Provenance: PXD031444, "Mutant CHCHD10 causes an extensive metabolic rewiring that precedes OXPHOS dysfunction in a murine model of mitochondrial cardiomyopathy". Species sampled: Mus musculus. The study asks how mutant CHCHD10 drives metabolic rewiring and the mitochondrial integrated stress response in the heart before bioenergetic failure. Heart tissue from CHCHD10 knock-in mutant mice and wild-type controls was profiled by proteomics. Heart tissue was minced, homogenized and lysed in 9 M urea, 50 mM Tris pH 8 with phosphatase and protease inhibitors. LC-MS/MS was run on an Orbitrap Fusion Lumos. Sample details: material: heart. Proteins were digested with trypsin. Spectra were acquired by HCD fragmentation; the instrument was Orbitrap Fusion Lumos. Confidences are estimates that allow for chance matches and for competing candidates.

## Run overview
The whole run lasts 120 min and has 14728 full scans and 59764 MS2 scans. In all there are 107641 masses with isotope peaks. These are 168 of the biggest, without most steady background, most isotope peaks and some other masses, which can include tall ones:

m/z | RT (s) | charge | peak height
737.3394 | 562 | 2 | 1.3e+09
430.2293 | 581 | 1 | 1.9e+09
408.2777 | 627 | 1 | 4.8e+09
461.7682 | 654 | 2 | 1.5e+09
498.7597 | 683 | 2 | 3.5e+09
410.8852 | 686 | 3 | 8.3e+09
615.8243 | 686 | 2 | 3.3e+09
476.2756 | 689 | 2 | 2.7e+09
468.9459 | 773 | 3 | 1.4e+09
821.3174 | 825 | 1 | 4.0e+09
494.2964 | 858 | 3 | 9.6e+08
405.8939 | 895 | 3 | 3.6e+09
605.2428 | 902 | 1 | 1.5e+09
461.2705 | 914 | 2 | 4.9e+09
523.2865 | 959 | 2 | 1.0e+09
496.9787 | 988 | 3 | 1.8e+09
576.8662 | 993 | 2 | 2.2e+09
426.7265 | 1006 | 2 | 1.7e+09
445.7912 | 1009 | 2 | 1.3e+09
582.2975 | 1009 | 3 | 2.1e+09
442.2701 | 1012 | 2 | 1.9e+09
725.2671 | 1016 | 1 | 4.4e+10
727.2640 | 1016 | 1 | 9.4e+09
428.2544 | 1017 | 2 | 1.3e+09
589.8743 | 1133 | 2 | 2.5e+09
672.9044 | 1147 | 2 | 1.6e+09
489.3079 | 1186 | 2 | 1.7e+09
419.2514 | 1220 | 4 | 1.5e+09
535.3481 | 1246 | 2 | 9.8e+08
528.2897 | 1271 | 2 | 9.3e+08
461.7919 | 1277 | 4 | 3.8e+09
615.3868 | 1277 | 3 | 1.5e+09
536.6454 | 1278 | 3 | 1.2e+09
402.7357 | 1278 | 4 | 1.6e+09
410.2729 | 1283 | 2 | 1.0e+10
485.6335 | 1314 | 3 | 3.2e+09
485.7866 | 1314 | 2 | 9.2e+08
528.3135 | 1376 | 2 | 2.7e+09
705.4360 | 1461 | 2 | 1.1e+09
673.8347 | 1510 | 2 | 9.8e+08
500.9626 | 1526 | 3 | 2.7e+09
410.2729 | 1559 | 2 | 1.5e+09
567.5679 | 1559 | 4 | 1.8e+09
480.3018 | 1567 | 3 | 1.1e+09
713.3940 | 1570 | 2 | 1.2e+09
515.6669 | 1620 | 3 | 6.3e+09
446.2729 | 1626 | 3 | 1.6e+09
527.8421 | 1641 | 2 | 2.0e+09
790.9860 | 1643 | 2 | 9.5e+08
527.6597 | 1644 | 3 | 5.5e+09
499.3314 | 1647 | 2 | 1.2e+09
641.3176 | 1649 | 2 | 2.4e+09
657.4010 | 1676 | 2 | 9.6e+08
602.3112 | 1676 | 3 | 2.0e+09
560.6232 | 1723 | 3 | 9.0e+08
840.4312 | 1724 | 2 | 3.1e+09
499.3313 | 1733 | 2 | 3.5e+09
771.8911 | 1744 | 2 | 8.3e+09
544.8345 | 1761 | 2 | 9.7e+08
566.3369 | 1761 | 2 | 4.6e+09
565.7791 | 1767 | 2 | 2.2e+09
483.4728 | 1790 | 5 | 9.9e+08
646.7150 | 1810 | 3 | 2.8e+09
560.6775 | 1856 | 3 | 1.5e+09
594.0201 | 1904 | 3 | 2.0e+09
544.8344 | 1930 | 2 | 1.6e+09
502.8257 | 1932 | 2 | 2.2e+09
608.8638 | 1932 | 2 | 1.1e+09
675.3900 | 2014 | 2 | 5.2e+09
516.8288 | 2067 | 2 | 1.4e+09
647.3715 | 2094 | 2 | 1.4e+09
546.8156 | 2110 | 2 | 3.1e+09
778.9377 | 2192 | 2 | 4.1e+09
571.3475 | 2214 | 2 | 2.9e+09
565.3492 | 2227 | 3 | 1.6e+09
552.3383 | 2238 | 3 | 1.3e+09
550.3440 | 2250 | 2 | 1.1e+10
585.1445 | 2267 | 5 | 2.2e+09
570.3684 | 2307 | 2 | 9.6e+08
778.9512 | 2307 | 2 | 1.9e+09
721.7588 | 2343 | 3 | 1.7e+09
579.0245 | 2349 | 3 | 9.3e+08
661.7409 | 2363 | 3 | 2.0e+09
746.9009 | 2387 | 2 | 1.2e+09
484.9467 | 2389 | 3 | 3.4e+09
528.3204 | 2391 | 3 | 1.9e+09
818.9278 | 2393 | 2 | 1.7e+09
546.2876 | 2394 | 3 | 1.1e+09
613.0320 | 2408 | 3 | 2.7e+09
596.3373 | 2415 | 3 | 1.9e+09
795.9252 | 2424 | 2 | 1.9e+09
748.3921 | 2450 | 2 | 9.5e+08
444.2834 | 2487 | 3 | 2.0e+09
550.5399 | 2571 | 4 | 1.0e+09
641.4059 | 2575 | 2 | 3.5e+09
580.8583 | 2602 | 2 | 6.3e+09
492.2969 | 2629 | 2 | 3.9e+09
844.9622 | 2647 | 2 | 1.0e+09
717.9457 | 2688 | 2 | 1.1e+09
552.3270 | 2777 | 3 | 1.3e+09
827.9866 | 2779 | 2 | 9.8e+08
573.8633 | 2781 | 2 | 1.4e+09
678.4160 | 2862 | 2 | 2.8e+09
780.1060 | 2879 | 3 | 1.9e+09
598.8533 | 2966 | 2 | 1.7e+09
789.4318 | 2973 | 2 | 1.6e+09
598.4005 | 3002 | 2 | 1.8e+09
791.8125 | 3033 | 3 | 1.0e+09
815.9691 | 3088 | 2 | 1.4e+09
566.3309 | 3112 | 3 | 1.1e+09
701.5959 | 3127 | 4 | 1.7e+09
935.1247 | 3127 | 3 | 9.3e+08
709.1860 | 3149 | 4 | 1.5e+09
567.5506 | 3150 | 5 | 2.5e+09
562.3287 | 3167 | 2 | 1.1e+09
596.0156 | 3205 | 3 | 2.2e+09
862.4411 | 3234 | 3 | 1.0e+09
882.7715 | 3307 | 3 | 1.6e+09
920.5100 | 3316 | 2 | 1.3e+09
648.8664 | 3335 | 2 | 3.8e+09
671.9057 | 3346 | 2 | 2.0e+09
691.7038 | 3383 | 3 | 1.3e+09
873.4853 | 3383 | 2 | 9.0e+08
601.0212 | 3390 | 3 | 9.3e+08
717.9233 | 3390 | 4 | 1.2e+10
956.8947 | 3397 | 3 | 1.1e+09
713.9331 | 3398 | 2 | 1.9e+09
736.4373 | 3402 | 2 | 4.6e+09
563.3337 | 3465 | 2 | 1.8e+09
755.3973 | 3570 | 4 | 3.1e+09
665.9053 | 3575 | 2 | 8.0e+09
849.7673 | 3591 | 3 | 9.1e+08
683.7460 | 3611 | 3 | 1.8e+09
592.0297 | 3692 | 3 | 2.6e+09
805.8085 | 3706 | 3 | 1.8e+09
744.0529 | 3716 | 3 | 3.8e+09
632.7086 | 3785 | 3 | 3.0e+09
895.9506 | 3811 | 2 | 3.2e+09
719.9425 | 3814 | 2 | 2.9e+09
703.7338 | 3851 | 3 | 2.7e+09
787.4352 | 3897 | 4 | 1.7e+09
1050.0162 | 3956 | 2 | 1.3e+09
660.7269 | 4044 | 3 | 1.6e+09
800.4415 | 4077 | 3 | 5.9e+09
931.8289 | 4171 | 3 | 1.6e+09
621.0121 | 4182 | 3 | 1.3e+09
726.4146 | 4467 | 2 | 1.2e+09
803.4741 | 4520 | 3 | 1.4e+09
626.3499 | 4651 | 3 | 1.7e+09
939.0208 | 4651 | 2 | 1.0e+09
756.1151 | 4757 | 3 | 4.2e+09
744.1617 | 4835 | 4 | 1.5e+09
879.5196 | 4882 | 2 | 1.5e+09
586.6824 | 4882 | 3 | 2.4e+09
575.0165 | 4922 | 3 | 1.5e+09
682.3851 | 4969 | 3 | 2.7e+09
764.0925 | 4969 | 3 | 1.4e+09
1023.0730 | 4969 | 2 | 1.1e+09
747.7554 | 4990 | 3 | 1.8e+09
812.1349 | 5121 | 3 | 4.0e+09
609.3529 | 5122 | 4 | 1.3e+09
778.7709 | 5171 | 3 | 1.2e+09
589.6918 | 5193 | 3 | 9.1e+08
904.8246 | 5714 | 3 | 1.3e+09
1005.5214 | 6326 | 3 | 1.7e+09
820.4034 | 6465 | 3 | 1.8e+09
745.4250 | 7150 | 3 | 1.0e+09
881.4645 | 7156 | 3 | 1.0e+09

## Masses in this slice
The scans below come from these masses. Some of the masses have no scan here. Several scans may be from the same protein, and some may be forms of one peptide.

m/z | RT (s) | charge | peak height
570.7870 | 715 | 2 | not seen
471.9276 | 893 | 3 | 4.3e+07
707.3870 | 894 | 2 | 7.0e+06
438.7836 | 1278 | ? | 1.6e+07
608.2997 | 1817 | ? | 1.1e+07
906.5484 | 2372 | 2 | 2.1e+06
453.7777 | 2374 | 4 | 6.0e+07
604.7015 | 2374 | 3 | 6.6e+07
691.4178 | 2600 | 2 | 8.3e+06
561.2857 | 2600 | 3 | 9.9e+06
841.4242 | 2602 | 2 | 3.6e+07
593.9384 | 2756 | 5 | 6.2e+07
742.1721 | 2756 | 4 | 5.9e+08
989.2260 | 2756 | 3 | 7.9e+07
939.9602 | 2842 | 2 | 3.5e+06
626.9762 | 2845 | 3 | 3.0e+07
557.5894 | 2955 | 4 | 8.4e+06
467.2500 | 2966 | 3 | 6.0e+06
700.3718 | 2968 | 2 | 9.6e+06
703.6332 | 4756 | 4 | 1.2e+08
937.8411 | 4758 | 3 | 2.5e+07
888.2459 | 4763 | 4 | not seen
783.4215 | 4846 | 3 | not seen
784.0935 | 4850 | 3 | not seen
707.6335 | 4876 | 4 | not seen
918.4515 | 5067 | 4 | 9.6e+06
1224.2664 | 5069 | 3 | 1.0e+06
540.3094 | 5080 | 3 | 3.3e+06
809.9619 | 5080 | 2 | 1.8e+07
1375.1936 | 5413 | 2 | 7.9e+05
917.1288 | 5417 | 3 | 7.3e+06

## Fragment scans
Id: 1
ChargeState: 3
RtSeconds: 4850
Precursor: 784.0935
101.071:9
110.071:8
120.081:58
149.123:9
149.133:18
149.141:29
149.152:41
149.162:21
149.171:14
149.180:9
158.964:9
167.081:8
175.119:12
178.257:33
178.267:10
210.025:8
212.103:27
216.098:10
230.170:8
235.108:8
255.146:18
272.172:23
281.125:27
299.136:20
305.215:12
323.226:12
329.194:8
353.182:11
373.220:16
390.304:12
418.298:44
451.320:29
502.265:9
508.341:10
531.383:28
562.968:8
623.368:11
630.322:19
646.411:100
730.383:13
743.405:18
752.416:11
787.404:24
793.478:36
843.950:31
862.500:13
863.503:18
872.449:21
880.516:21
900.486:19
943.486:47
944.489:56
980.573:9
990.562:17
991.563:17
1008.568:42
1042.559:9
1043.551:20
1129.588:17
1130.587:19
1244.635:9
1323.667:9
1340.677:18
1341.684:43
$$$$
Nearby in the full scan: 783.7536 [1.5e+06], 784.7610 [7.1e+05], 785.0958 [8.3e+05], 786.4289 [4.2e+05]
Ions assigned:
mz,ion
175.12,y1 +R
272.17,y2 +P
373.22,y3 +T
502.27,y4 +E
630.32,y5 +Q
743.41,y6 +L
872.45,y7 +E
943.49,y8 +A
1042.56,y9 +V
1129.59,y10 +S
1340.68,y12 +PN
418.30,b1 +[TMTpro]-L
531.38,b2 +L
646.41,b3 +D
793.48,b4 +F
880.52,b5 +S
1008.57,b6 +Q
255.15,y2-NH3
1323.67,y12-NH3
862.50,b5-H2O
990.56,b6-H2O
390.30,a1
980.57,a6
212.10,PN internal
216.10,SQ internal
235.11,FS internal
281.13,PNS-H2O internal
299.14,PNS internal
101.07,Q immonium
120.08,F immonium
305.22,intact tag
863.50,b5-H2O isotope
944.49,y8 isotope
991.56,b6-H2O isotope
1130.59,y10 isotope
1341.68,y12 isotope
Leading candidate: [TMTpro]-LLDFSQPNSVAELQETPR via the M+2 peak
Reliability: very strong, 98%
Other candidates: none

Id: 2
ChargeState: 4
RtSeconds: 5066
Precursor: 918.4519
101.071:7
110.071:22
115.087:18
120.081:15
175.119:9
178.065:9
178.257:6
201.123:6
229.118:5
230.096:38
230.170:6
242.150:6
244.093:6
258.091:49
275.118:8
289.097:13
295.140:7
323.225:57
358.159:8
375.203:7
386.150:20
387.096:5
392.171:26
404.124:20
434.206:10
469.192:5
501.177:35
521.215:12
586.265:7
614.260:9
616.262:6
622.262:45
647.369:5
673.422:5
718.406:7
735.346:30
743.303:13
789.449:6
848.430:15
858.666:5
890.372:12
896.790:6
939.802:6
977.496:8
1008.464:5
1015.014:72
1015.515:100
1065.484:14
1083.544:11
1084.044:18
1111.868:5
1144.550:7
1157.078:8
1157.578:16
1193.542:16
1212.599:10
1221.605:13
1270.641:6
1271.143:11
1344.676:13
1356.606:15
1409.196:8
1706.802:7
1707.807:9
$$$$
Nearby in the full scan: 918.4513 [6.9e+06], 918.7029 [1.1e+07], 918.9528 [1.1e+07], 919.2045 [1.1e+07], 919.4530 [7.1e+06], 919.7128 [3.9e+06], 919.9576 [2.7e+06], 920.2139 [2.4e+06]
Ions assigned:
mz,ion
175.12,y1 +R
392.17,y3 +GC[Carbamidomethyl]
521.22,y4 +E
622.26,y5 +T
735.35,y6 +I
848.43,y7 +L
1008.46,y8 +C[Carbamidomethyl]
1065.48,y9 +G
1193.54,y11 +GA
1356.61,y12 +Y
1706.80,y16-H2O
1270.64,b9-H2O
289.10,AGC[Carbamidomethyl] internal
358.16,DLE internal
375.20,FVQ internal
386.15,PC[Carbamidomethyl]Q internal
404.12,C[Carbamidomethyl]QD internal
501.18,PC[Carbamidomethyl]QD internal
614.26,PC[Carbamidomethyl]QDL internal
743.30,PC[Carbamidomethyl]QDLE internal
101.07,Q immonium
110.07,H immonium
120.08,F immonium
1707.81,y16-H2O isotope
Leading candidate: [TMTpro]-AGLPC[Carbamidomethyl]QDLEFVQFHPTGIYGAGC[Carbamidomethyl]LITEGC[Carbamidomethyl]R
Reliability: strong, 90%
Other candidates: none

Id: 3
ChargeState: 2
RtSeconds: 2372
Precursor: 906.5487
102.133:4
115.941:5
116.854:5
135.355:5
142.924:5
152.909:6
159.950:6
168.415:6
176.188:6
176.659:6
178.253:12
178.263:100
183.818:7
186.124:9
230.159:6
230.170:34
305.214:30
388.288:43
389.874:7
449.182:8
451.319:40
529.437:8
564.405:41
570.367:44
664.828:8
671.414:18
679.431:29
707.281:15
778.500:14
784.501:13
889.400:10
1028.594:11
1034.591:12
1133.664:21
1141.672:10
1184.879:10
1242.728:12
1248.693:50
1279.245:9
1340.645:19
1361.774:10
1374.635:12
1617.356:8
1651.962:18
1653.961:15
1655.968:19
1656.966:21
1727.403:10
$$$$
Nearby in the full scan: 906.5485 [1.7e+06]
Ions assigned:
mz,ion
451.32,y1 +K[TMTpro]
564.41,y2 +I
679.43,y3 +D
778.50,y4 +V
1028.59,y6 +SY
1141.67,y7 +L
1242.73,y8 +T
570.37,b2 +K[TMTpro]H
671.41,b3 +T
784.50,b4 +L
1034.59,b6 +SY
1133.66,b7 +V
1248.69,b8 +D
1361.77,b9 +I
305.21,intact tag
Leading candidate: K[TMTpro]HTLSYVDIK[TMTpro]
Reliability: strong, 95%
Other candidates: none

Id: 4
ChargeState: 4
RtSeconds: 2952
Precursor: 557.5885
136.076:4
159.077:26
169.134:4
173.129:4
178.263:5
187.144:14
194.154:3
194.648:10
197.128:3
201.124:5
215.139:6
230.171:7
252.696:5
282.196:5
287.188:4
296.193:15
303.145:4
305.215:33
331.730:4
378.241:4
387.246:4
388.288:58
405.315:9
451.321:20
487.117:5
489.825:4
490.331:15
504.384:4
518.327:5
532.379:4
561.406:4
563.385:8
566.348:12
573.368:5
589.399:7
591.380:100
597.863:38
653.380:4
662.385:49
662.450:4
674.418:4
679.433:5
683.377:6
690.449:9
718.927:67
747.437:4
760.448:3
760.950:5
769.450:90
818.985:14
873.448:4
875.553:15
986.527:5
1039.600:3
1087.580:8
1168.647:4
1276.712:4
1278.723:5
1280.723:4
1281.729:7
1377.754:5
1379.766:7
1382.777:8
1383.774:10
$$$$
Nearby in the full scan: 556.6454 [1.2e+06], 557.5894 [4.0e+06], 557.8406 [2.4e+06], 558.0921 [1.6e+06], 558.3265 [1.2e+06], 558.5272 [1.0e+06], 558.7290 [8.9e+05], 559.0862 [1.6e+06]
Ions assigned:
mz,ion
451.32,y1 +K[TMTpro]
566.35,y2 +D
679.43,y3 +I
875.55,y5 +PV
597.86,y7^2 +YR
662.39,y8^2 +E
718.93,y9^2 +L
769.45,y10^2 +T
818.99,y11^2 +V
159.08,b2 +TG
591.38,b3 +K[TMTpro]
296.19,b3^2
690.45,b4 +V
653.38,y8-H2O^2
760.45,y10-H2O^2
573.37,b3-H2O
287.19,b3-H2O^2
387.25,b5-H2O^2
563.39,a3
662.45,a4
169.13,PV-CO internal
173.13,VT-CO internal
187.14,TL-CO internal
197.13,PV internal
201.12,VT internal
215.14,TL internal
490.33,GK[TMTpro] internal
504.38,K[TMTpro]V-CO internal
532.38,K[TMTpro]V internal
589.40,GK[TMTpro]V internal
136.08,Y immonium
305.22,intact tag
760.95,y10-H2O^2 isotope
Leading candidate: TGK[TMTpro]VTLEYRPVIDK[TMTpro]
Reliability: very strong, 99%
Other candidates: none

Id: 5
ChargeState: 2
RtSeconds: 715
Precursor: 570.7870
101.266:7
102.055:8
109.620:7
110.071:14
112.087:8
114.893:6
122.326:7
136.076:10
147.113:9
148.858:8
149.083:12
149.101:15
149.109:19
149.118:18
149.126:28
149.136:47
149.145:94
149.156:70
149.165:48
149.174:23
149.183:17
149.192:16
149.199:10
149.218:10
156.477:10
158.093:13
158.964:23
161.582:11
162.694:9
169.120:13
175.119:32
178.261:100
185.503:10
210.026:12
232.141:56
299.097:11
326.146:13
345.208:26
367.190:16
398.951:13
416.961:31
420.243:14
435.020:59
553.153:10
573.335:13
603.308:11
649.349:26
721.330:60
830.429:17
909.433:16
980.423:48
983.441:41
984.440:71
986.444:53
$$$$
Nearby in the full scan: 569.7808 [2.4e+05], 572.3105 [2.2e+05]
Ions assigned: none
Leading candidate: not identified

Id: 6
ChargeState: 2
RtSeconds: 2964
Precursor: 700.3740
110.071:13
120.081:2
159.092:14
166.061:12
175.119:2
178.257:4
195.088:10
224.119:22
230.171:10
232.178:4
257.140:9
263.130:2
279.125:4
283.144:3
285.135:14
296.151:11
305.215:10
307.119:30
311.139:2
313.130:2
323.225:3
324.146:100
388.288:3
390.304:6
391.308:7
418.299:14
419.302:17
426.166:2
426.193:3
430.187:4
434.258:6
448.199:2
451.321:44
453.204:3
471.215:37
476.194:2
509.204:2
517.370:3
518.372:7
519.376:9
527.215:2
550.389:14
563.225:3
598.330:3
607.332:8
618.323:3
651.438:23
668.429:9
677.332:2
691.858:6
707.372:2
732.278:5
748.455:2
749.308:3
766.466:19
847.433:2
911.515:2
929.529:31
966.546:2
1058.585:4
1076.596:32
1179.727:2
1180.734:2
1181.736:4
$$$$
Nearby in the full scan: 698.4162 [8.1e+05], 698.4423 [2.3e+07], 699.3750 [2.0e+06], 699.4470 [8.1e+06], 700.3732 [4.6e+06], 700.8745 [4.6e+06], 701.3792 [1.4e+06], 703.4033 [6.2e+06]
Ions assigned:
mz,ion
451.32,y1 +K[TMTpro]
550.39,y2 +V
651.44,y3 +T
766.47,y4 +D
929.53,y5 +Y
1076.60,y6 +F
607.33,y7^2 +H
324.15,b2 +WH
471.22,b3 +F
749.31,b5 +YD
748.46,y4-H2O
911.52,y5-H2O
1058.59,y6-H2O
598.33,y7-H2O^2
453.20,b3-H2O
296.15,a2
691.86,prec-NH3^2
257.14,HF-CO internal
283.14,FY-CO internal
285.14,HF internal
311.14,FY internal
426.17,FYD internal
448.20,HFY internal
527.22,FYDT internal
563.23,HFYD internal
110.07,H immonium
120.08,F immonium
159.09,W immonium
305.22,intact tag
Leading candidate: WHFYDTVK[TMTpro]
Reliability: very strong, 99%
Other candidates: none

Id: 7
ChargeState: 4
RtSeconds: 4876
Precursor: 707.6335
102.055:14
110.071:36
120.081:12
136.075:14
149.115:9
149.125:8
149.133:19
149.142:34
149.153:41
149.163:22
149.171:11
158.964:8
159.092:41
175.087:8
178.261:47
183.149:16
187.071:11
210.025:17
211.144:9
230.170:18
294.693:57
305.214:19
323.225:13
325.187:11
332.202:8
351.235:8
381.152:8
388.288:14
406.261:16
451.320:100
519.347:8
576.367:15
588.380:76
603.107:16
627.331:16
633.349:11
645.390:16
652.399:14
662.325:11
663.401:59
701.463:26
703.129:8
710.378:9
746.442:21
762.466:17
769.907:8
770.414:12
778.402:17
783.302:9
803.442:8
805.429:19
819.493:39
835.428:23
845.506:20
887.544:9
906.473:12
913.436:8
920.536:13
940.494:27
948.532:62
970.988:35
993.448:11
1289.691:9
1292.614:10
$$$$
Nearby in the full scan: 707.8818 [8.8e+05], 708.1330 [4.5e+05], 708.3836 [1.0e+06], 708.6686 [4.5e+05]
Ions assigned:
mz,ion
451.32,y1 +K[TMTpro]
588.38,y2 +H
294.69,y2^2
701.46,y3 +L
351.24,y3^2
887.54,y4 +W
1289.69,y7 +AW[Oxidation]E
778.40,y9^2 +HE
835.43,y10^2 +N
940.49,y12^2 +PI
627.33,y12^3
406.26,b1 +[TMTpro]-T
519.35,b2 +L
576.37,b3 +G
663.40,b4 +S
762.47,b5 +V
819.49,b6 +G
948.53,b7 +E
769.91,b12^2
805.43,b13^2 +A
906.47,b14^2 +W[Oxidation]
970.99,b15^2 +E
645.39,b4-H2O
920.54,a7
703.13,prec-H2O^4
183.15,PI-CO internal
187.07,GE internal
211.14,PI internal
325.19,PIN internal
381.15,NHE internal
662.33,PINHEA internal
102.06,E immonium
110.07,H immonium
159.09,W immonium
305.21,intact tag
770.41,b12^2 isotope
Leading candidate: [TMTpro]-TLGSVGEPINHEAW[Oxidation]EWLHK[TMTpro]
Reliability: strong, 90%
Other candidates: none

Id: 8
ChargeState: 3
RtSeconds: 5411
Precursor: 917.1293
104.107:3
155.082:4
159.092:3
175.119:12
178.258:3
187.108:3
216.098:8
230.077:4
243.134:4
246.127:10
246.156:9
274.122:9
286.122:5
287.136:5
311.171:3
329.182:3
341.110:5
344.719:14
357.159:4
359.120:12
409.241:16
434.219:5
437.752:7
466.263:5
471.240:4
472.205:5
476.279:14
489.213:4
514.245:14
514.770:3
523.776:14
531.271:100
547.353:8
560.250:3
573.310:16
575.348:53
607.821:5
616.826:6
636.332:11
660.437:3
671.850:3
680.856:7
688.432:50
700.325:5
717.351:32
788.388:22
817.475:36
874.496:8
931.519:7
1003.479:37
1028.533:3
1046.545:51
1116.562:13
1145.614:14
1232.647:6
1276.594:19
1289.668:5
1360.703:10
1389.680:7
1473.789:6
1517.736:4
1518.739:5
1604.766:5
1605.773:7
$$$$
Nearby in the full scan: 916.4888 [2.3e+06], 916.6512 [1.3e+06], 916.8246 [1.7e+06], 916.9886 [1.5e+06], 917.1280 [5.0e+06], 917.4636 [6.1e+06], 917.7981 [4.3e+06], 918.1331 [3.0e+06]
Ions assigned:
mz,ion
175.12,y1 +R
246.16,y2 +A
434.22,y4 +GM
531.27,y5 +P
717.35,y6 +W
788.39,y7 +A
1003.48,y9 +SQ
1116.56,y10 +I
1276.59,y11 +C[Carbamidomethyl]
1389.68,y12 +L
1517.74,y14 +GA
1604.77,y15 +S
476.28,b2 +[TMTpro]-GN
575.35,b3 +V
688.43,b4 +L
817.48,b5 +E
874.50,b6 +G
931.52,b7 +G
1046.55,b8 +D
1145.61,b9 +V
1232.65,b10 +S
1289.67,b11 +G
1360.70,b12 +A
1473.79,b13 +L
514.25,y5-NH3
700.33,y6-NH3
1028.53,b8-H2O
547.35,a3
660.44,a4
155.08,PG internal
187.11,VS internal
216.10,SQ internal
230.08,GGD internal
243.13,LE internal
246.13,LC[Carbamidomethyl]-CO internal
274.12,LC[Carbamidomethyl] internal
286.12,PGM internal
287.14,SQA internal
311.17,ISQ-H2O internal
329.18,ISQ internal
357.16,PGMA internal
359.12,EGGD internal
472.21,WPGM internal
489.21,C[Carbamidomethyl]ISQ internal
159.09,W immonium
1518.74,y14 isotope
1605.77,y15 isotope
Leading candidate: [TMTpro]-GNVLEGGDVSGALC[Carbamidomethyl]ISQAWPGMAR
Reliability: very strong, 99%
Other candidates: none

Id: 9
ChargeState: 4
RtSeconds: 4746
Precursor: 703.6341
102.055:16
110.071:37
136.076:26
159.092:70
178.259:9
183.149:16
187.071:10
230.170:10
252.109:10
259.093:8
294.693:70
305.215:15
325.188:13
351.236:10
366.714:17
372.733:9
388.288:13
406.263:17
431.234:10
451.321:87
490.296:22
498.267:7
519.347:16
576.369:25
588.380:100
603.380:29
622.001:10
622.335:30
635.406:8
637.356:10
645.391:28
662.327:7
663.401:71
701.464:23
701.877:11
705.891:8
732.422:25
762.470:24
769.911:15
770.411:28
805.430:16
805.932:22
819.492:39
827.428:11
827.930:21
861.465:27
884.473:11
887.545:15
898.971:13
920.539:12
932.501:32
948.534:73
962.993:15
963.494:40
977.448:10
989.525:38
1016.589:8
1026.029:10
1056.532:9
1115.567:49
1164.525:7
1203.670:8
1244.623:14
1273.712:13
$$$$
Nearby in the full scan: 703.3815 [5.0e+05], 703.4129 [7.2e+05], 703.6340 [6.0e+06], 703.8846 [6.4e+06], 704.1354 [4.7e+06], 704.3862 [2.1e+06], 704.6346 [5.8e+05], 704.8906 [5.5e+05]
Compared with scan 7, the neutral mass is about 16.00 Da lighter. Recurring here: that scan's b12^2, b13^2, y1, y2, y2^2, y3, y3^2 and y4. Moved by the same mass, divided by the ion's charge: scan 7's b15^2 to 962.99, y7 to 1273.71, y9^2 to 770.41, y10^2 to 827.43, y12^2 to 932.50.
Ions assigned:
mz,ion
451.32,y1 +K[TMTpro]
588.38,y2 +H
294.69,y2^2
701.46,y3 +L
351.24,y3^2
887.55,y4 +W
1016.59,y5 +E
1273.71,y7 +AW
637.36,y7^2
701.88,y8^2 +E
770.41,y9^2 +H
827.43,y10^2 +N
932.50,y12^2 +PI
622.00,y12^3
406.26,b1 +[TMTpro]-T
519.35,b2 +L
576.37,b3 +G
663.40,b4 +S
762.47,b5 +V
819.49,b6 +G
948.53,b7 +E
769.91,b12^2
805.43,b13^2 +A
962.99,b15^2 +WE
645.39,b4-H2O
635.41,a4
920.54,a7
187.07,GE internal
252.11,NH internal
325.19,PIN internal
662.33,PINHEA internal
102.06,E immonium
110.07,H immonium
159.09,W immonium
305.22,intact tag
805.93,b13^2 isotope
827.93,y10^2 isotope
Leading candidate: [TMTpro]-TLGSVGEPINHEAWEWLHK[TMTpro]
Reliability: very strong, 99%
Other candidates: none

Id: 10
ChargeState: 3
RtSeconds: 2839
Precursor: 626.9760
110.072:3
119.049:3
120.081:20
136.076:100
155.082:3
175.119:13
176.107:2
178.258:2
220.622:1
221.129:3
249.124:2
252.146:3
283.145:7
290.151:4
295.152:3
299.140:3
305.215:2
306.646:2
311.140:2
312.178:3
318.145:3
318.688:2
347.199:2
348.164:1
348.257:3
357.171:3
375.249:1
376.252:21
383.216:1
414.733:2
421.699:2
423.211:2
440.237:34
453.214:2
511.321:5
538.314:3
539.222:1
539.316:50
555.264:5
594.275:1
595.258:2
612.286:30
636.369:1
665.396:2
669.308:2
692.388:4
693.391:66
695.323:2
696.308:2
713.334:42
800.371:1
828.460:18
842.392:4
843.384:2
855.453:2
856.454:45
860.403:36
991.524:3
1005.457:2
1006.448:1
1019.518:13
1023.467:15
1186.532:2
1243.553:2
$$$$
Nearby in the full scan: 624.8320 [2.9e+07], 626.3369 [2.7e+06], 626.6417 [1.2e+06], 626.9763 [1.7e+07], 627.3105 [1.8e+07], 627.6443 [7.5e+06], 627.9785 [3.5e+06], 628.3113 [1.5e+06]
Ions assigned:
mz,ion
175.12,y1 +R
312.18,y2 +H
383.22,y3 +A
440.24,y4 +G
220.62,y4^2
555.26,y5 +D
612.29,y6 +G
306.65,y6^2
713.33,y7 +T
357.17,y7^2
860.40,y8 +F
1023.47,y9 +Y
1186.53,y10 +Y
1243.55,y11 +G
376.25,b1 +[TMTpro]-A
539.32,b2 +Y
636.37,b3 +P
693.39,b4 +G
856.45,b5 +Y
1019.52,b6 +Y
295.15,y2-NH3
423.21,y4-NH3
594.28,y6-H2O
595.26,y6-NH3
695.32,y7-H2O
696.31,y7-NH3
348.16,y7-H2O^2
842.39,y8-H2O
843.38,y8-NH3
421.70,y8-H2O^2
1005.46,y9-H2O
1006.45,y9-NH3
348.26,a1
511.32,a2
665.40,a4
828.46,a5
991.52,a6
155.08,PG internal
221.13,FT-CO internal
249.12,FT internal
283.15,YF-CO internal
311.14,YF internal
318.15,YPG internal
110.07,H immonium
120.08,F immonium
136.08,Y immonium
305.22,intact tag
Leading candidate: [TMTpro]-AYPGYYFTGDGAHR
Reliability: very strong, 99%
Other candidates: none

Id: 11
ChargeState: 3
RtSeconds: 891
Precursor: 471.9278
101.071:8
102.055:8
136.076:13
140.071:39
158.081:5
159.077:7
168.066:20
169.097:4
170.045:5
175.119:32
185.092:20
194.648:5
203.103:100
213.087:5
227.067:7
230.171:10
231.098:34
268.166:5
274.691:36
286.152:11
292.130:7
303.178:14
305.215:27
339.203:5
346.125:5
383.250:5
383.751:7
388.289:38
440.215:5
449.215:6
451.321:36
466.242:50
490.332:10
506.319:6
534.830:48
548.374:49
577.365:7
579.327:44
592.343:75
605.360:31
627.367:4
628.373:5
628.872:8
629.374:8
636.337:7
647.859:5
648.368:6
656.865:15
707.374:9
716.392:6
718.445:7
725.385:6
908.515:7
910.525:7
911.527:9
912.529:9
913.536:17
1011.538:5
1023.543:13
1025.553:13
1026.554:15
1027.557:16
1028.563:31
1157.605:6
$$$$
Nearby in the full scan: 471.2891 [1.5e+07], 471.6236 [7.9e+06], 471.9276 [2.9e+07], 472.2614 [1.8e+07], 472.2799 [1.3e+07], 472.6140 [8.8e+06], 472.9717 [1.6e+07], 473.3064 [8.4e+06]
Ions assigned:
mz,ion
175.12,y1 +R
303.18,y2 +Q
466.24,y3 +Y
579.33,y4 +I
506.32,y5^2 +K[TMTpro]
534.83,y6^2 +G
592.34,y7^2 +D
656.87,y8^2 +E
231.10,b2 +TE
346.13,b3 +D
286.15,y2-NH3
449.22,y3-NH3
647.86,y8-H2O^2
213.09,b2-H2O
203.10,a2
292.13,YQ internal
490.33,GK[TMTpro] internal
605.36,DGK[TMTpro] internal
718.45,DGK[TMTpro]I internal
101.07,Q immonium
102.06,E immonium
136.08,Y immonium
305.22,intact tag
Leading candidate: TEDGK[TMTpro]IYQR
Reliability: very strong, 99%
Other candidates: none

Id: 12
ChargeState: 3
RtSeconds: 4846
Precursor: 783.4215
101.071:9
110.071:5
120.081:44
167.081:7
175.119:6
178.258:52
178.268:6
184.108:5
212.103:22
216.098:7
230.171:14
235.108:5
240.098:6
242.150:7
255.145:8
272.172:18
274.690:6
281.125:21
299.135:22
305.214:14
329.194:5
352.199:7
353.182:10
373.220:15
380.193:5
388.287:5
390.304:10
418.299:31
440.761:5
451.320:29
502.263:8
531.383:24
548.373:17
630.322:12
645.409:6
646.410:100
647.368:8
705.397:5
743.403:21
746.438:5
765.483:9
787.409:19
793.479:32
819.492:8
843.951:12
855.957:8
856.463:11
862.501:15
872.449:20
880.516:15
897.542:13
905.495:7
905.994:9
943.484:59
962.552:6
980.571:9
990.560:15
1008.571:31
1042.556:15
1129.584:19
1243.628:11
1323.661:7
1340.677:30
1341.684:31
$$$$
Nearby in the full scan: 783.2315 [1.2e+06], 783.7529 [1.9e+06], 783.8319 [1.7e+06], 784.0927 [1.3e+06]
Ions assigned:
mz,ion
175.12,y1 +R
272.17,y2 +P
373.22,y3 +T
502.26,y4 +E
630.32,y5 +Q
743.40,y6 +L
872.45,y7 +E
943.48,y8 +A
1042.56,y9 +V
1129.58,y10 +S
1243.63,y11 +N
1340.68,y12 +P
418.30,b1 +[TMTpro]-L
531.38,b2 +L
646.41,b3 +D
793.48,b4 +F
880.52,b5 +S
1008.57,b6 +Q
255.15,y2-NH3
1323.66,y12-NH3
862.50,b5-H2O
990.56,b6-H2O
390.30,a1
765.48,a4
980.57,a6
184.11,PN-CO internal
212.10,PN internal
216.10,SQ internal
235.11,FS internal
242.15,LQ internal
281.13,PNS-H2O internal
299.14,PNS internal
101.07,Q immonium
120.08,F immonium
305.21,intact tag
1341.68,y12 isotope
Leading candidate: [TMTpro]-LLDFSQPNSVAELQETPR
Reliability: very strong, 99%
Other candidates: none

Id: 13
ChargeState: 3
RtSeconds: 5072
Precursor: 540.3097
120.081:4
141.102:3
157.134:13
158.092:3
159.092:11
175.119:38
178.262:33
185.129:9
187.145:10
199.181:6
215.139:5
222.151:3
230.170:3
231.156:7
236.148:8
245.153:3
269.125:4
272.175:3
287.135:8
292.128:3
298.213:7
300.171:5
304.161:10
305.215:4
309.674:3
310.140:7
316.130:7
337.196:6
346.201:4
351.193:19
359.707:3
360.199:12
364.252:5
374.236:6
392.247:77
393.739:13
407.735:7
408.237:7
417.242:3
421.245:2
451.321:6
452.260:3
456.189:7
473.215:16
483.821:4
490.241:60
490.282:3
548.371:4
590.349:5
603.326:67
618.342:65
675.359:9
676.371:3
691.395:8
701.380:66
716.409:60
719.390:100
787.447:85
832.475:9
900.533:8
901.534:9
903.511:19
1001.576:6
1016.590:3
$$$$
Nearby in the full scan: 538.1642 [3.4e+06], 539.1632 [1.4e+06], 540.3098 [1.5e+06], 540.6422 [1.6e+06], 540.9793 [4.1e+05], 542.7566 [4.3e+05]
Ions assigned:
mz,ion
175.12,y1 +R
304.16,y2 +E
490.24,y3 +W
603.33,y4 +I
716.41,y5 +L
787.45,y6 +A
900.53,y7 +I
1001.58,y8 +T
392.25,b1 +[TMTpro]-S
618.34,b3 +PE
719.39,b4 +T
832.48,b5 +I
903.51,b6 +A
1016.59,b7 +L
158.09,y1-NH3
287.14,y2-NH3
473.22,y3-NH3
701.38,b4-H2O
364.25,a1
590.35,a3
691.40,a4
157.13,IA-CO internal
185.13,IA internal
187.15,TI-CO internal
215.14,TI internal
272.18,IW-CO internal
298.21,IAL internal
300.17,IW internal
316.13,WE internal
159.09,W immonium
305.22,intact tag
901.53,y7 isotope
Leading candidate: [TMTpro]-SPETIALIWER
Reliability: very strong, 99%
Other candidates: none

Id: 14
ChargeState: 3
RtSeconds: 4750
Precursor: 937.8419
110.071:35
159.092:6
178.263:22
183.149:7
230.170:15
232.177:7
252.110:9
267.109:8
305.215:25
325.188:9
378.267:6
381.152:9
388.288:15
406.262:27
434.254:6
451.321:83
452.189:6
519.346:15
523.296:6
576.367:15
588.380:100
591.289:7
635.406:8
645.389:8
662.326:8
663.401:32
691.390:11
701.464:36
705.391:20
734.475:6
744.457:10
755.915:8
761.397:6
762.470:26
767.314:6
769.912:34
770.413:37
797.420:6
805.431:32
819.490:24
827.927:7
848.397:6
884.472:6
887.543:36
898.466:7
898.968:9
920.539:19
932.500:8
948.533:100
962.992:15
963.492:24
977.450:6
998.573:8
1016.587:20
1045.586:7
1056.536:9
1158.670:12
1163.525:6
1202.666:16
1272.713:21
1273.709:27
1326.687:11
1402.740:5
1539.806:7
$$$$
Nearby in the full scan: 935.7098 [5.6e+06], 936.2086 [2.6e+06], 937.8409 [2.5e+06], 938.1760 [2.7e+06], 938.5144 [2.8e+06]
The same neutral mass as scan 9, in a different charge state and at about the same time. The peaks in common include that scan's y1, y2, y3, y4, y5, y7, y9^2 and y12^2.
Ions assigned:
mz,ion
451.32,y1 +K[TMTpro]
588.38,y2 +H
701.46,y3 +L
887.54,y4 +W
1016.59,y5 +E
1202.67,y6 +W
1273.71,y7 +A
1402.74,y8 +E
1539.81,y9 +H
770.41,y9^2
932.50,y12^2 +PIN
406.26,b1 +[TMTpro]-T
519.35,b2 +L
576.37,b3 +G
663.40,b4 +S
762.47,b5 +V
819.49,b6 +G
948.53,b7 +E
1045.59,b8 +P
1158.67,b9 +I
1272.71,b10 +N
705.39,b11^2 +H
769.91,b12^2 +E
805.43,b13^2 +A
898.47,b14^2 +W
962.99,b15^2 +E
998.57,y5-H2O
645.39,b4-H2O
744.46,b5-H2O
761.40,b12-NH3^2
378.27,a1
635.41,a4
734.48,a5
920.54,a7
252.11,NH internal
267.11,HE internal
325.19,PIN internal
381.15,NHE internal
452.19,NHEA internal
591.29,PINHE internal
662.33,PINHEA internal
110.07,H immonium
159.09,W immonium
305.22,intact tag
898.97,b14^2 isotope
963.49,b15^2 isotope
Leading candidate: [TMTpro]-TLGSVGEPINHEAWEWLHK[TMTpro]
Reliability: very strong, 99%
Other candidates: none

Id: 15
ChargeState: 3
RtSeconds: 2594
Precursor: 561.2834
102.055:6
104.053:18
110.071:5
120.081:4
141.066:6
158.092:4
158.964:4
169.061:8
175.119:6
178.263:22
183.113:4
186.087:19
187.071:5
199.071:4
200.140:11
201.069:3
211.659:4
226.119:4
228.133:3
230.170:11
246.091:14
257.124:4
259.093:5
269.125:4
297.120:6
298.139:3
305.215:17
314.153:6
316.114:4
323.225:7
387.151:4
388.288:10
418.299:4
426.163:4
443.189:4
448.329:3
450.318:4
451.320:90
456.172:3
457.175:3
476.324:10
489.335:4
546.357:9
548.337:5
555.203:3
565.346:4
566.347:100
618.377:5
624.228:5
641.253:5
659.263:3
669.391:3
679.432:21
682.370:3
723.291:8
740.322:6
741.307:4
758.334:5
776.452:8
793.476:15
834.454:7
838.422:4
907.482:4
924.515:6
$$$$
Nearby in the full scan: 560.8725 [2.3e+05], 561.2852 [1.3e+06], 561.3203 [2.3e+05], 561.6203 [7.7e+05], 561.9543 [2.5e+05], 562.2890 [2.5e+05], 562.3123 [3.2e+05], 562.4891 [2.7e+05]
Ions assigned:
mz,ion
451.32,y1 +K[TMTpro]
566.35,y2 +D
679.43,y3 +L
793.48,y4 +N
924.52,y5 +M
186.09,b2 +AN
257.12,b3 +A
443.19,b5 +GE
659.26,b7 +ES
758.33,b8 +V
548.34,y2-H2O
776.45,y4-NH3
907.48,y5-NH3
169.06,b2-NH3
297.12,b4-NH3
426.16,b5-NH3
555.20,b6-NH3
641.25,b7-H2O
740.32,b8-H2O
741.31,b8-NH3
158.09,a2
187.07,GE internal
200.14,NL-CO internal
228.13,NL internal
246.09,MN internal
259.09,EE internal
316.11,GEE internal
387.15,AGEE internal
102.06,E immonium
104.05,M immonium
305.22,intact tag
Leading candidate: ANAGEESVMNLDK[TMTpro]
Reliability: very strong, 99%
Other candidates: none

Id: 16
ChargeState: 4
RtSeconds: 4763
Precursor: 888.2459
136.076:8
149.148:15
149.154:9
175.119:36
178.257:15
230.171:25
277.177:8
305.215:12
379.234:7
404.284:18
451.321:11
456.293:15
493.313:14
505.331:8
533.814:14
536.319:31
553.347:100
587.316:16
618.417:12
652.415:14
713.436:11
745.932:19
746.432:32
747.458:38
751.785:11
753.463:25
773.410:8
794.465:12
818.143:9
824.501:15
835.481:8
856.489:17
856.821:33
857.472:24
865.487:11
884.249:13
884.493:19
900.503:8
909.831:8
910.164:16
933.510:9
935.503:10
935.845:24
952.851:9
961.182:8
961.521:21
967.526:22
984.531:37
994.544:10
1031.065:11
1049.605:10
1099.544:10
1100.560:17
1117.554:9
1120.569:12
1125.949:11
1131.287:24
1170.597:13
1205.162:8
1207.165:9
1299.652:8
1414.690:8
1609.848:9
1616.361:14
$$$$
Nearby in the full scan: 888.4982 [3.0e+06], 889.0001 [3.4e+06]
Ions assigned:
mz,ion
175.12,y1 +R
456.29,y4 +PAI
553.35,y5 +P
277.18,y5^2
652.42,y6 +V
753.46,y7 +T
824.50,y8 +A
984.53,y9 +C[Carbamidomethyl]
1170.60,y11 +AD
404.28,b1 +[TMTpro]-V
505.33,b2 +T
618.42,b3 +L
747.46,b4 +E
533.81,b6^2 +YR
745.93,b10^2
1125.95,b25^3
536.32,y5-NH3
1049.61,b6-NH3
379.23,PPAI internal
136.08,Y immonium
305.22,intact tag
746.43,b10^2 isotope
Leading candidate: [TMTpro]-VTLEYRPVIDK[TMTpro]TLNEADC[Carbamidomethyl]ATVPPAIR
Reliability: very strong, 99%
Other candidates: none

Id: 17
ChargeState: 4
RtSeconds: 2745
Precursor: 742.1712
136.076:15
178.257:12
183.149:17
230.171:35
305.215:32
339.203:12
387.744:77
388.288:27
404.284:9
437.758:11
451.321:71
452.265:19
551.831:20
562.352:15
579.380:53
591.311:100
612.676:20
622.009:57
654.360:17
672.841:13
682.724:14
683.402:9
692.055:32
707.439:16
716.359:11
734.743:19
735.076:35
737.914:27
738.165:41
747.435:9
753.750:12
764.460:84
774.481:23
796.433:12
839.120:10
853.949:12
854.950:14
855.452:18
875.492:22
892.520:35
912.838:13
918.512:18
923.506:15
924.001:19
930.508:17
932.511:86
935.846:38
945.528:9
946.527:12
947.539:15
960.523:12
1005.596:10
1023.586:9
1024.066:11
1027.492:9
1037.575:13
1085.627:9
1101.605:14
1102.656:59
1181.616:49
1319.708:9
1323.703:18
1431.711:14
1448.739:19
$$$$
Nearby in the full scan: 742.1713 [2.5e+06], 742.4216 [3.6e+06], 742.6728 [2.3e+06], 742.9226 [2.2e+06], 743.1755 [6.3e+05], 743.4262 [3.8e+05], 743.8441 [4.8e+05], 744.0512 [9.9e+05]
Ions assigned:
mz,ion
451.32,y1 +K[TMTpro]
579.38,y2 +Q
707.44,y3 +Q
764.46,y4 +G
892.52,y5 +Q
1005.60,y6 +I
1102.66,y7 +P
551.83,y7^2
404.28,b1 +[TMTpro]-V
774.48,b4 +RVD
387.74,b4^2
452.27,b5^2 +E
1181.62,b7 +YD
591.31,b7^2
672.84,b8^2 +Y
1431.71,b9 +S
716.36,b9^2
932.51,b10^2 +K[TMTpro]
622.01,b10^3
654.36,b11^3 +P
1037.58,b12^2 +I
692.06,b12^3
1101.61,b13^2 +Q
734.74,b13^3
753.75,b14^3 +G
796.43,b15^3 +Q
839.12,b16^3 +Q
562.35,y2-NH3
747.44,y4-NH3
875.49,y5-NH3
1085.63,y7-NH3
923.51,b10-H2O^2
924.00,b10-NH3^2
737.91,prec-NH3^4
339.20,PIQ internal
683.40,YSK[TMTpro] internal
136.08,Y immonium
305.22,intact tag
735.08,b13^3 isotope
738.17,prec-NH3^4 isotope
Leading candidate: [TMTpro]-VRVDEYDYSK[TMTpro]PIQGQQK[TMTpro]
Reliability: very strong, 99%
Other candidates: none

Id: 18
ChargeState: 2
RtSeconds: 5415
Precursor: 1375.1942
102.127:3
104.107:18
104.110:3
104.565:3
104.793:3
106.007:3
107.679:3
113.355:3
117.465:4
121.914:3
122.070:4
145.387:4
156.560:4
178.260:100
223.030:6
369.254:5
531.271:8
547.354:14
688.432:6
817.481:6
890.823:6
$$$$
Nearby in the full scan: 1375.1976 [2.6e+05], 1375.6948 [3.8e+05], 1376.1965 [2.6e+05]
The same neutral mass as scan 8, in a different charge state and at about the same time. The peaks in common include that scan's b4, b5 and y5.
Ions assigned:
mz,ion
531.27,y5
688.43,b4
817.48,b5 +E
547.35,a3
Leading candidate: [TMTpro]-GNVLEGGDVSGALC[Carbamidomethyl]ISQAWPGMAR
Reliability: weak, 60%
Other candidates: none

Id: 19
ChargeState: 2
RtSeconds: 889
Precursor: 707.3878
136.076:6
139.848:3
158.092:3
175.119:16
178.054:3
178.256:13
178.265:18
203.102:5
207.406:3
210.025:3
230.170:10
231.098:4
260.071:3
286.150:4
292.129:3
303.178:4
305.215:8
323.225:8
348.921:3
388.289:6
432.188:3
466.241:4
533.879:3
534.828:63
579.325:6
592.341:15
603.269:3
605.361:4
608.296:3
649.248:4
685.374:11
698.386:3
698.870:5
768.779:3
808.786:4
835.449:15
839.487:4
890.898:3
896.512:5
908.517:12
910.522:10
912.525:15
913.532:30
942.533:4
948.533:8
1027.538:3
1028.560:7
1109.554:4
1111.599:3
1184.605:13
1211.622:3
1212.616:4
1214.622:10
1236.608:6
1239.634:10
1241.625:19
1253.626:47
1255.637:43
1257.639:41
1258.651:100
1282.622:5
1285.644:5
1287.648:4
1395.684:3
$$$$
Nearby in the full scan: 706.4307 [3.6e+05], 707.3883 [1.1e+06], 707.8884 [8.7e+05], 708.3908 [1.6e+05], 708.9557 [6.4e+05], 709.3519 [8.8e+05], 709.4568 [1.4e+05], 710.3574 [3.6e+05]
The same neutral mass as scan 11, at another charge and at about the same time. Recurring here: that scan's b2, y1, y2, y3, y4, y6^2 and y7^2.
Ions assigned:
mz,ion
175.12,y1 +R
303.18,y2 +Q
466.24,y3 +Y
579.33,y4 +I
534.83,y6^2 +GK[TMTpro]
592.34,y7^2 +D
231.10,b2 +TE
835.45,b5 +DGK[TMTpro]
948.53,b6 +I
1111.60,b7 +Y
158.09,y1-NH3
286.15,y2-NH3
203.10,a2
698.39,prec-H2O^2
698.87,prec-NH3^2
605.36,DGK[TMTpro] internal
136.08,Y immonium
305.22,intact tag
Leading candidate: TEDGK[TMTpro]IYQR
Reliability: very strong, 99%
Other candidates: none

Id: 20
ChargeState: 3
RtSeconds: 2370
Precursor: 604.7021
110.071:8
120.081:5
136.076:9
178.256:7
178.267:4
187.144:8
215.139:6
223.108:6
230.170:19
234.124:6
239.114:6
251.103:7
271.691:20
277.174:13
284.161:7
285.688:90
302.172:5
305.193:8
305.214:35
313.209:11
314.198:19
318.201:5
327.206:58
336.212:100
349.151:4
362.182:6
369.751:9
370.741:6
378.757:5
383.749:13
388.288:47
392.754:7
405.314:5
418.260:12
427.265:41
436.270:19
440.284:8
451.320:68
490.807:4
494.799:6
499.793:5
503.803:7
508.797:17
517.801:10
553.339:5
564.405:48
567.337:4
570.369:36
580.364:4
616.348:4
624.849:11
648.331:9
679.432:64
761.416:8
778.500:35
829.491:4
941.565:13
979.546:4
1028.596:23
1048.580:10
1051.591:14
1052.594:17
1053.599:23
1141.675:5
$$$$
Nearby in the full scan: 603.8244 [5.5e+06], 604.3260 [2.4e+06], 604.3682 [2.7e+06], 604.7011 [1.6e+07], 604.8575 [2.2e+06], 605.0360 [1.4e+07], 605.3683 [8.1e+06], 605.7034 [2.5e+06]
Same neutral mass as scan 3, at another charge and at about the same time. A modification may sit on another residue here, which would move the fragments between the two sites. Recurring here: that scan's b2, y1, y2, y3, y4, y6 and y7.
Ions assigned:
mz,ion
451.32,y1 +K[TMTpro]
564.41,y2 +I
679.43,y3 +D
778.50,y4 +V
941.57,y5 +Y
1028.60,y6 +S
1141.68,y7 +L
570.37,b2 +[TMTpro]-KH
285.69,b2^2
336.21,b3^2 +T
392.75,b4^2 +L
436.27,b5^2 +S
517.80,b6^2 +Y
567.34,b7^2 +V
624.85,b8^2 +D
553.34,b2-NH3
277.17,b2-NH3^2
327.21,b3-H2O^2
383.75,b4-H2O^2
427.27,b5-H2O^2
508.80,b6-H2O^2
405.31,a1
187.14,TL-CO internal
215.14,TL internal
223.11,SY-CO internal
239.11,HT internal
251.10,SY internal
284.16,TLS-H2O internal
302.17,TLS internal
110.07,H immonium
136.08,Y immonium
305.21,intact tag
Leading candidate: [TMTpro]-KHTLSYVDIK[TMTpro]
Reliability: strong, 85%
Other candidates: K[TMTpro]HTLSYVDIK[TMTpro] [very weak, 15%]

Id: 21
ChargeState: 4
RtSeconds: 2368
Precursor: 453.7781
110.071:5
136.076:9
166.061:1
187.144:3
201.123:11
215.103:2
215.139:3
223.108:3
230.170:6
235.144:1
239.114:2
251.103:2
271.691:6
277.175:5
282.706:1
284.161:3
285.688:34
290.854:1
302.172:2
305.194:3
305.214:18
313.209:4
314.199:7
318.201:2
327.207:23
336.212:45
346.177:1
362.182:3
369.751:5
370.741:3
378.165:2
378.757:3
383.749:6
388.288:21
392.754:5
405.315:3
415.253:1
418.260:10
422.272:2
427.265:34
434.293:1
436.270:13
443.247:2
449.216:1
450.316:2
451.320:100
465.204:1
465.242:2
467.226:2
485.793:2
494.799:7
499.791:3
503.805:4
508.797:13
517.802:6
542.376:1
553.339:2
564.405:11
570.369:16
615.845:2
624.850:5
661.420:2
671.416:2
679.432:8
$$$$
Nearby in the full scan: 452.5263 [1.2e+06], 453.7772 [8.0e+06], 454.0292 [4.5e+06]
Same neutral mass as scan 3, in a different charge state and at about the same time. A modification may sit on another residue here, which would move the fragments between the two sites. The peaks in common include scan 3's b2, b3, y1, y2 and y3.
Ions assigned:
mz,ion
451.32,y1 +K[TMTpro]
564.41,y2 +I
282.71,y2^2
679.43,y3 +D
570.37,b2 +[TMTpro]-KH
285.69,b2^2
671.42,b3 +T
336.21,b3^2
392.75,b4^2 +L
436.27,b5^2 +S
517.80,b6^2 +Y
624.85,b8^2 +VD
434.29,y1-NH3
661.42,y3-H2O
553.34,b2-NH3
277.18,b2-NH3^2
327.21,b3-H2O^2
383.75,b4-H2O^2
427.27,b5-H2O^2
508.80,b6-H2O^2
615.85,b8-H2O^2
405.32,a1
542.38,a2
187.14,TL-CO internal
201.12,LS internal
215.10,VD internal
215.14,TL internal
223.11,SY-CO internal
239.11,HT internal
251.10,SY internal
284.16,TLS-H2O internal
302.17,TLS internal
378.17,YVD internal
110.07,H immonium
136.08,Y immonium
305.21,intact tag
Leading candidate: [TMTpro]-KHTLSYVDIK[TMTpro]
Reliability: weak, 60%
Other candidates: K[TMTpro]HTLSYVDIK[TMTpro] [very weak, 35%]

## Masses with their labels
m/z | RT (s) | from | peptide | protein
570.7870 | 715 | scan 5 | unknown | -
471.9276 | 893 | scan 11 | TEDGK[TMTpro]IYQR | Sdha
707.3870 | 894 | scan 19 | TEDGK[TMTpro]IYQR | Sdha
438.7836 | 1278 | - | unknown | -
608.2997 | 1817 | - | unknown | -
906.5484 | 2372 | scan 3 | K[TMTpro]HTLSYVDIK[TMTpro] | Sdha
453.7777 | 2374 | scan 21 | [TMTpro]-KHTLSYVDIK[TMTpro] (site uncertain) | Sdha
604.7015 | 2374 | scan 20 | [TMTpro]-KHTLSYVDIK[TMTpro] (site uncertain) | Sdha
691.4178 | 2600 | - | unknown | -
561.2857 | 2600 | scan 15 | ANAGEESVMNLDK[TMTpro] | Sdha
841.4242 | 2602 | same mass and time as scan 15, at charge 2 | ANAGEESVMNLDK[TMTpro] | Sdha
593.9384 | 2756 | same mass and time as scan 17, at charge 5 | [TMTpro]-VRVDEYDYSK[TMTpro]PIQGQQK[TMTpro] | Sdha
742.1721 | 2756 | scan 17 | [TMTpro]-VRVDEYDYSK[TMTpro]PIQGQQK[TMTpro] | Sdha
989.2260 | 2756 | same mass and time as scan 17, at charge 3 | [TMTpro]-VRVDEYDYSK[TMTpro]PIQGQQK[TMTpro] | Sdha
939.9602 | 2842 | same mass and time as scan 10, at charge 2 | [TMTpro]-AYPGYYFTGDGAHR | Acss1
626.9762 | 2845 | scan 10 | [TMTpro]-AYPGYYFTGDGAHR | Acss1
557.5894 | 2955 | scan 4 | TGK[TMTpro]VTLEYRPVIDK[TMTpro] | Sdha
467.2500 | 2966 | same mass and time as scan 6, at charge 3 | WHFYDTVK[TMTpro] | Sdha
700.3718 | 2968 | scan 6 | WHFYDTVK[TMTpro] | Sdha
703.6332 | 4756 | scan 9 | [TMTpro]-TLGSVGEPINHEAWEWLHK[TMTpro] | Acss1
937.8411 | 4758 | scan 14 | [TMTpro]-TLGSVGEPINHEAWEWLHK[TMTpro] | Acss1
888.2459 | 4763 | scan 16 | [TMTpro]-VTLEYRPVIDK[TMTpro]TLNEADC[Carbamidomethyl]ATVPPAIR | Sdha
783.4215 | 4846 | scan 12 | [TMTpro]-LLDFSQPNSVAELQETPR | Gvin1
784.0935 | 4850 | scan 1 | [TMTpro]-LLDFSQPNSVAELQETPR via the M+2 peak | Gvin1
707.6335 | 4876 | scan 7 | [TMTpro]-TLGSVGEPINHEAW[Oxidation]EWLHK[TMTpro] | Acss1
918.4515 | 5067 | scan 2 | [TMTpro]-AGLPC[Carbamidomethyl]QDLEFVQFHPTGIYGAGC[Carbamidomethyl]LITEGC[Carbamidomethyl]R | Sdha
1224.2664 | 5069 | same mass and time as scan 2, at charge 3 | [TMTpro]-AGLPC[Carbamidomethyl]QDLEFVQFHPTGIYGAGC[Carbamidomethyl]LITEGC[Carbamidomethyl]R | Sdha
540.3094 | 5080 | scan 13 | [TMTpro]-SPETIALIWER | Acss1
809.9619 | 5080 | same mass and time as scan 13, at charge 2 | [TMTpro]-SPETIALIWER | Acss1
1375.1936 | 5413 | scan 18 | [TMTpro]-GNVLEGGDVSGALC[Carbamidomethyl]ISQAWPGMAR (uncertain) | Acss1, if the peptide is right
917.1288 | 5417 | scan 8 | [TMTpro]-GNVLEGGDVSGALC[Carbamidomethyl]ISQAWPGMAR | Acss1

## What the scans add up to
- Scans 2, 3, 4, 6, 11, 15, 16, 17, 19, 20 and 21: 8 peptides of Succinate dehydrogenase [ubiquinone] flavoprotein subunit, mitochondrial (Sdha, Q8K2B3). These scans cover residues 121-128, 163-171, 283-312, 486-498, 599-615 and 624-662 of its 664 residues.
- Scans 7, 8, 9, 10, 13 and 14: 4 peptides of Acetyl-coenzyme A synthetase 2-like, mitochondrial (Acss1, Q99NB1). These scans cover residues 115-125, 405-423, 478-501 and 517-530 of its 682 residues. Scan 18 may belong here too.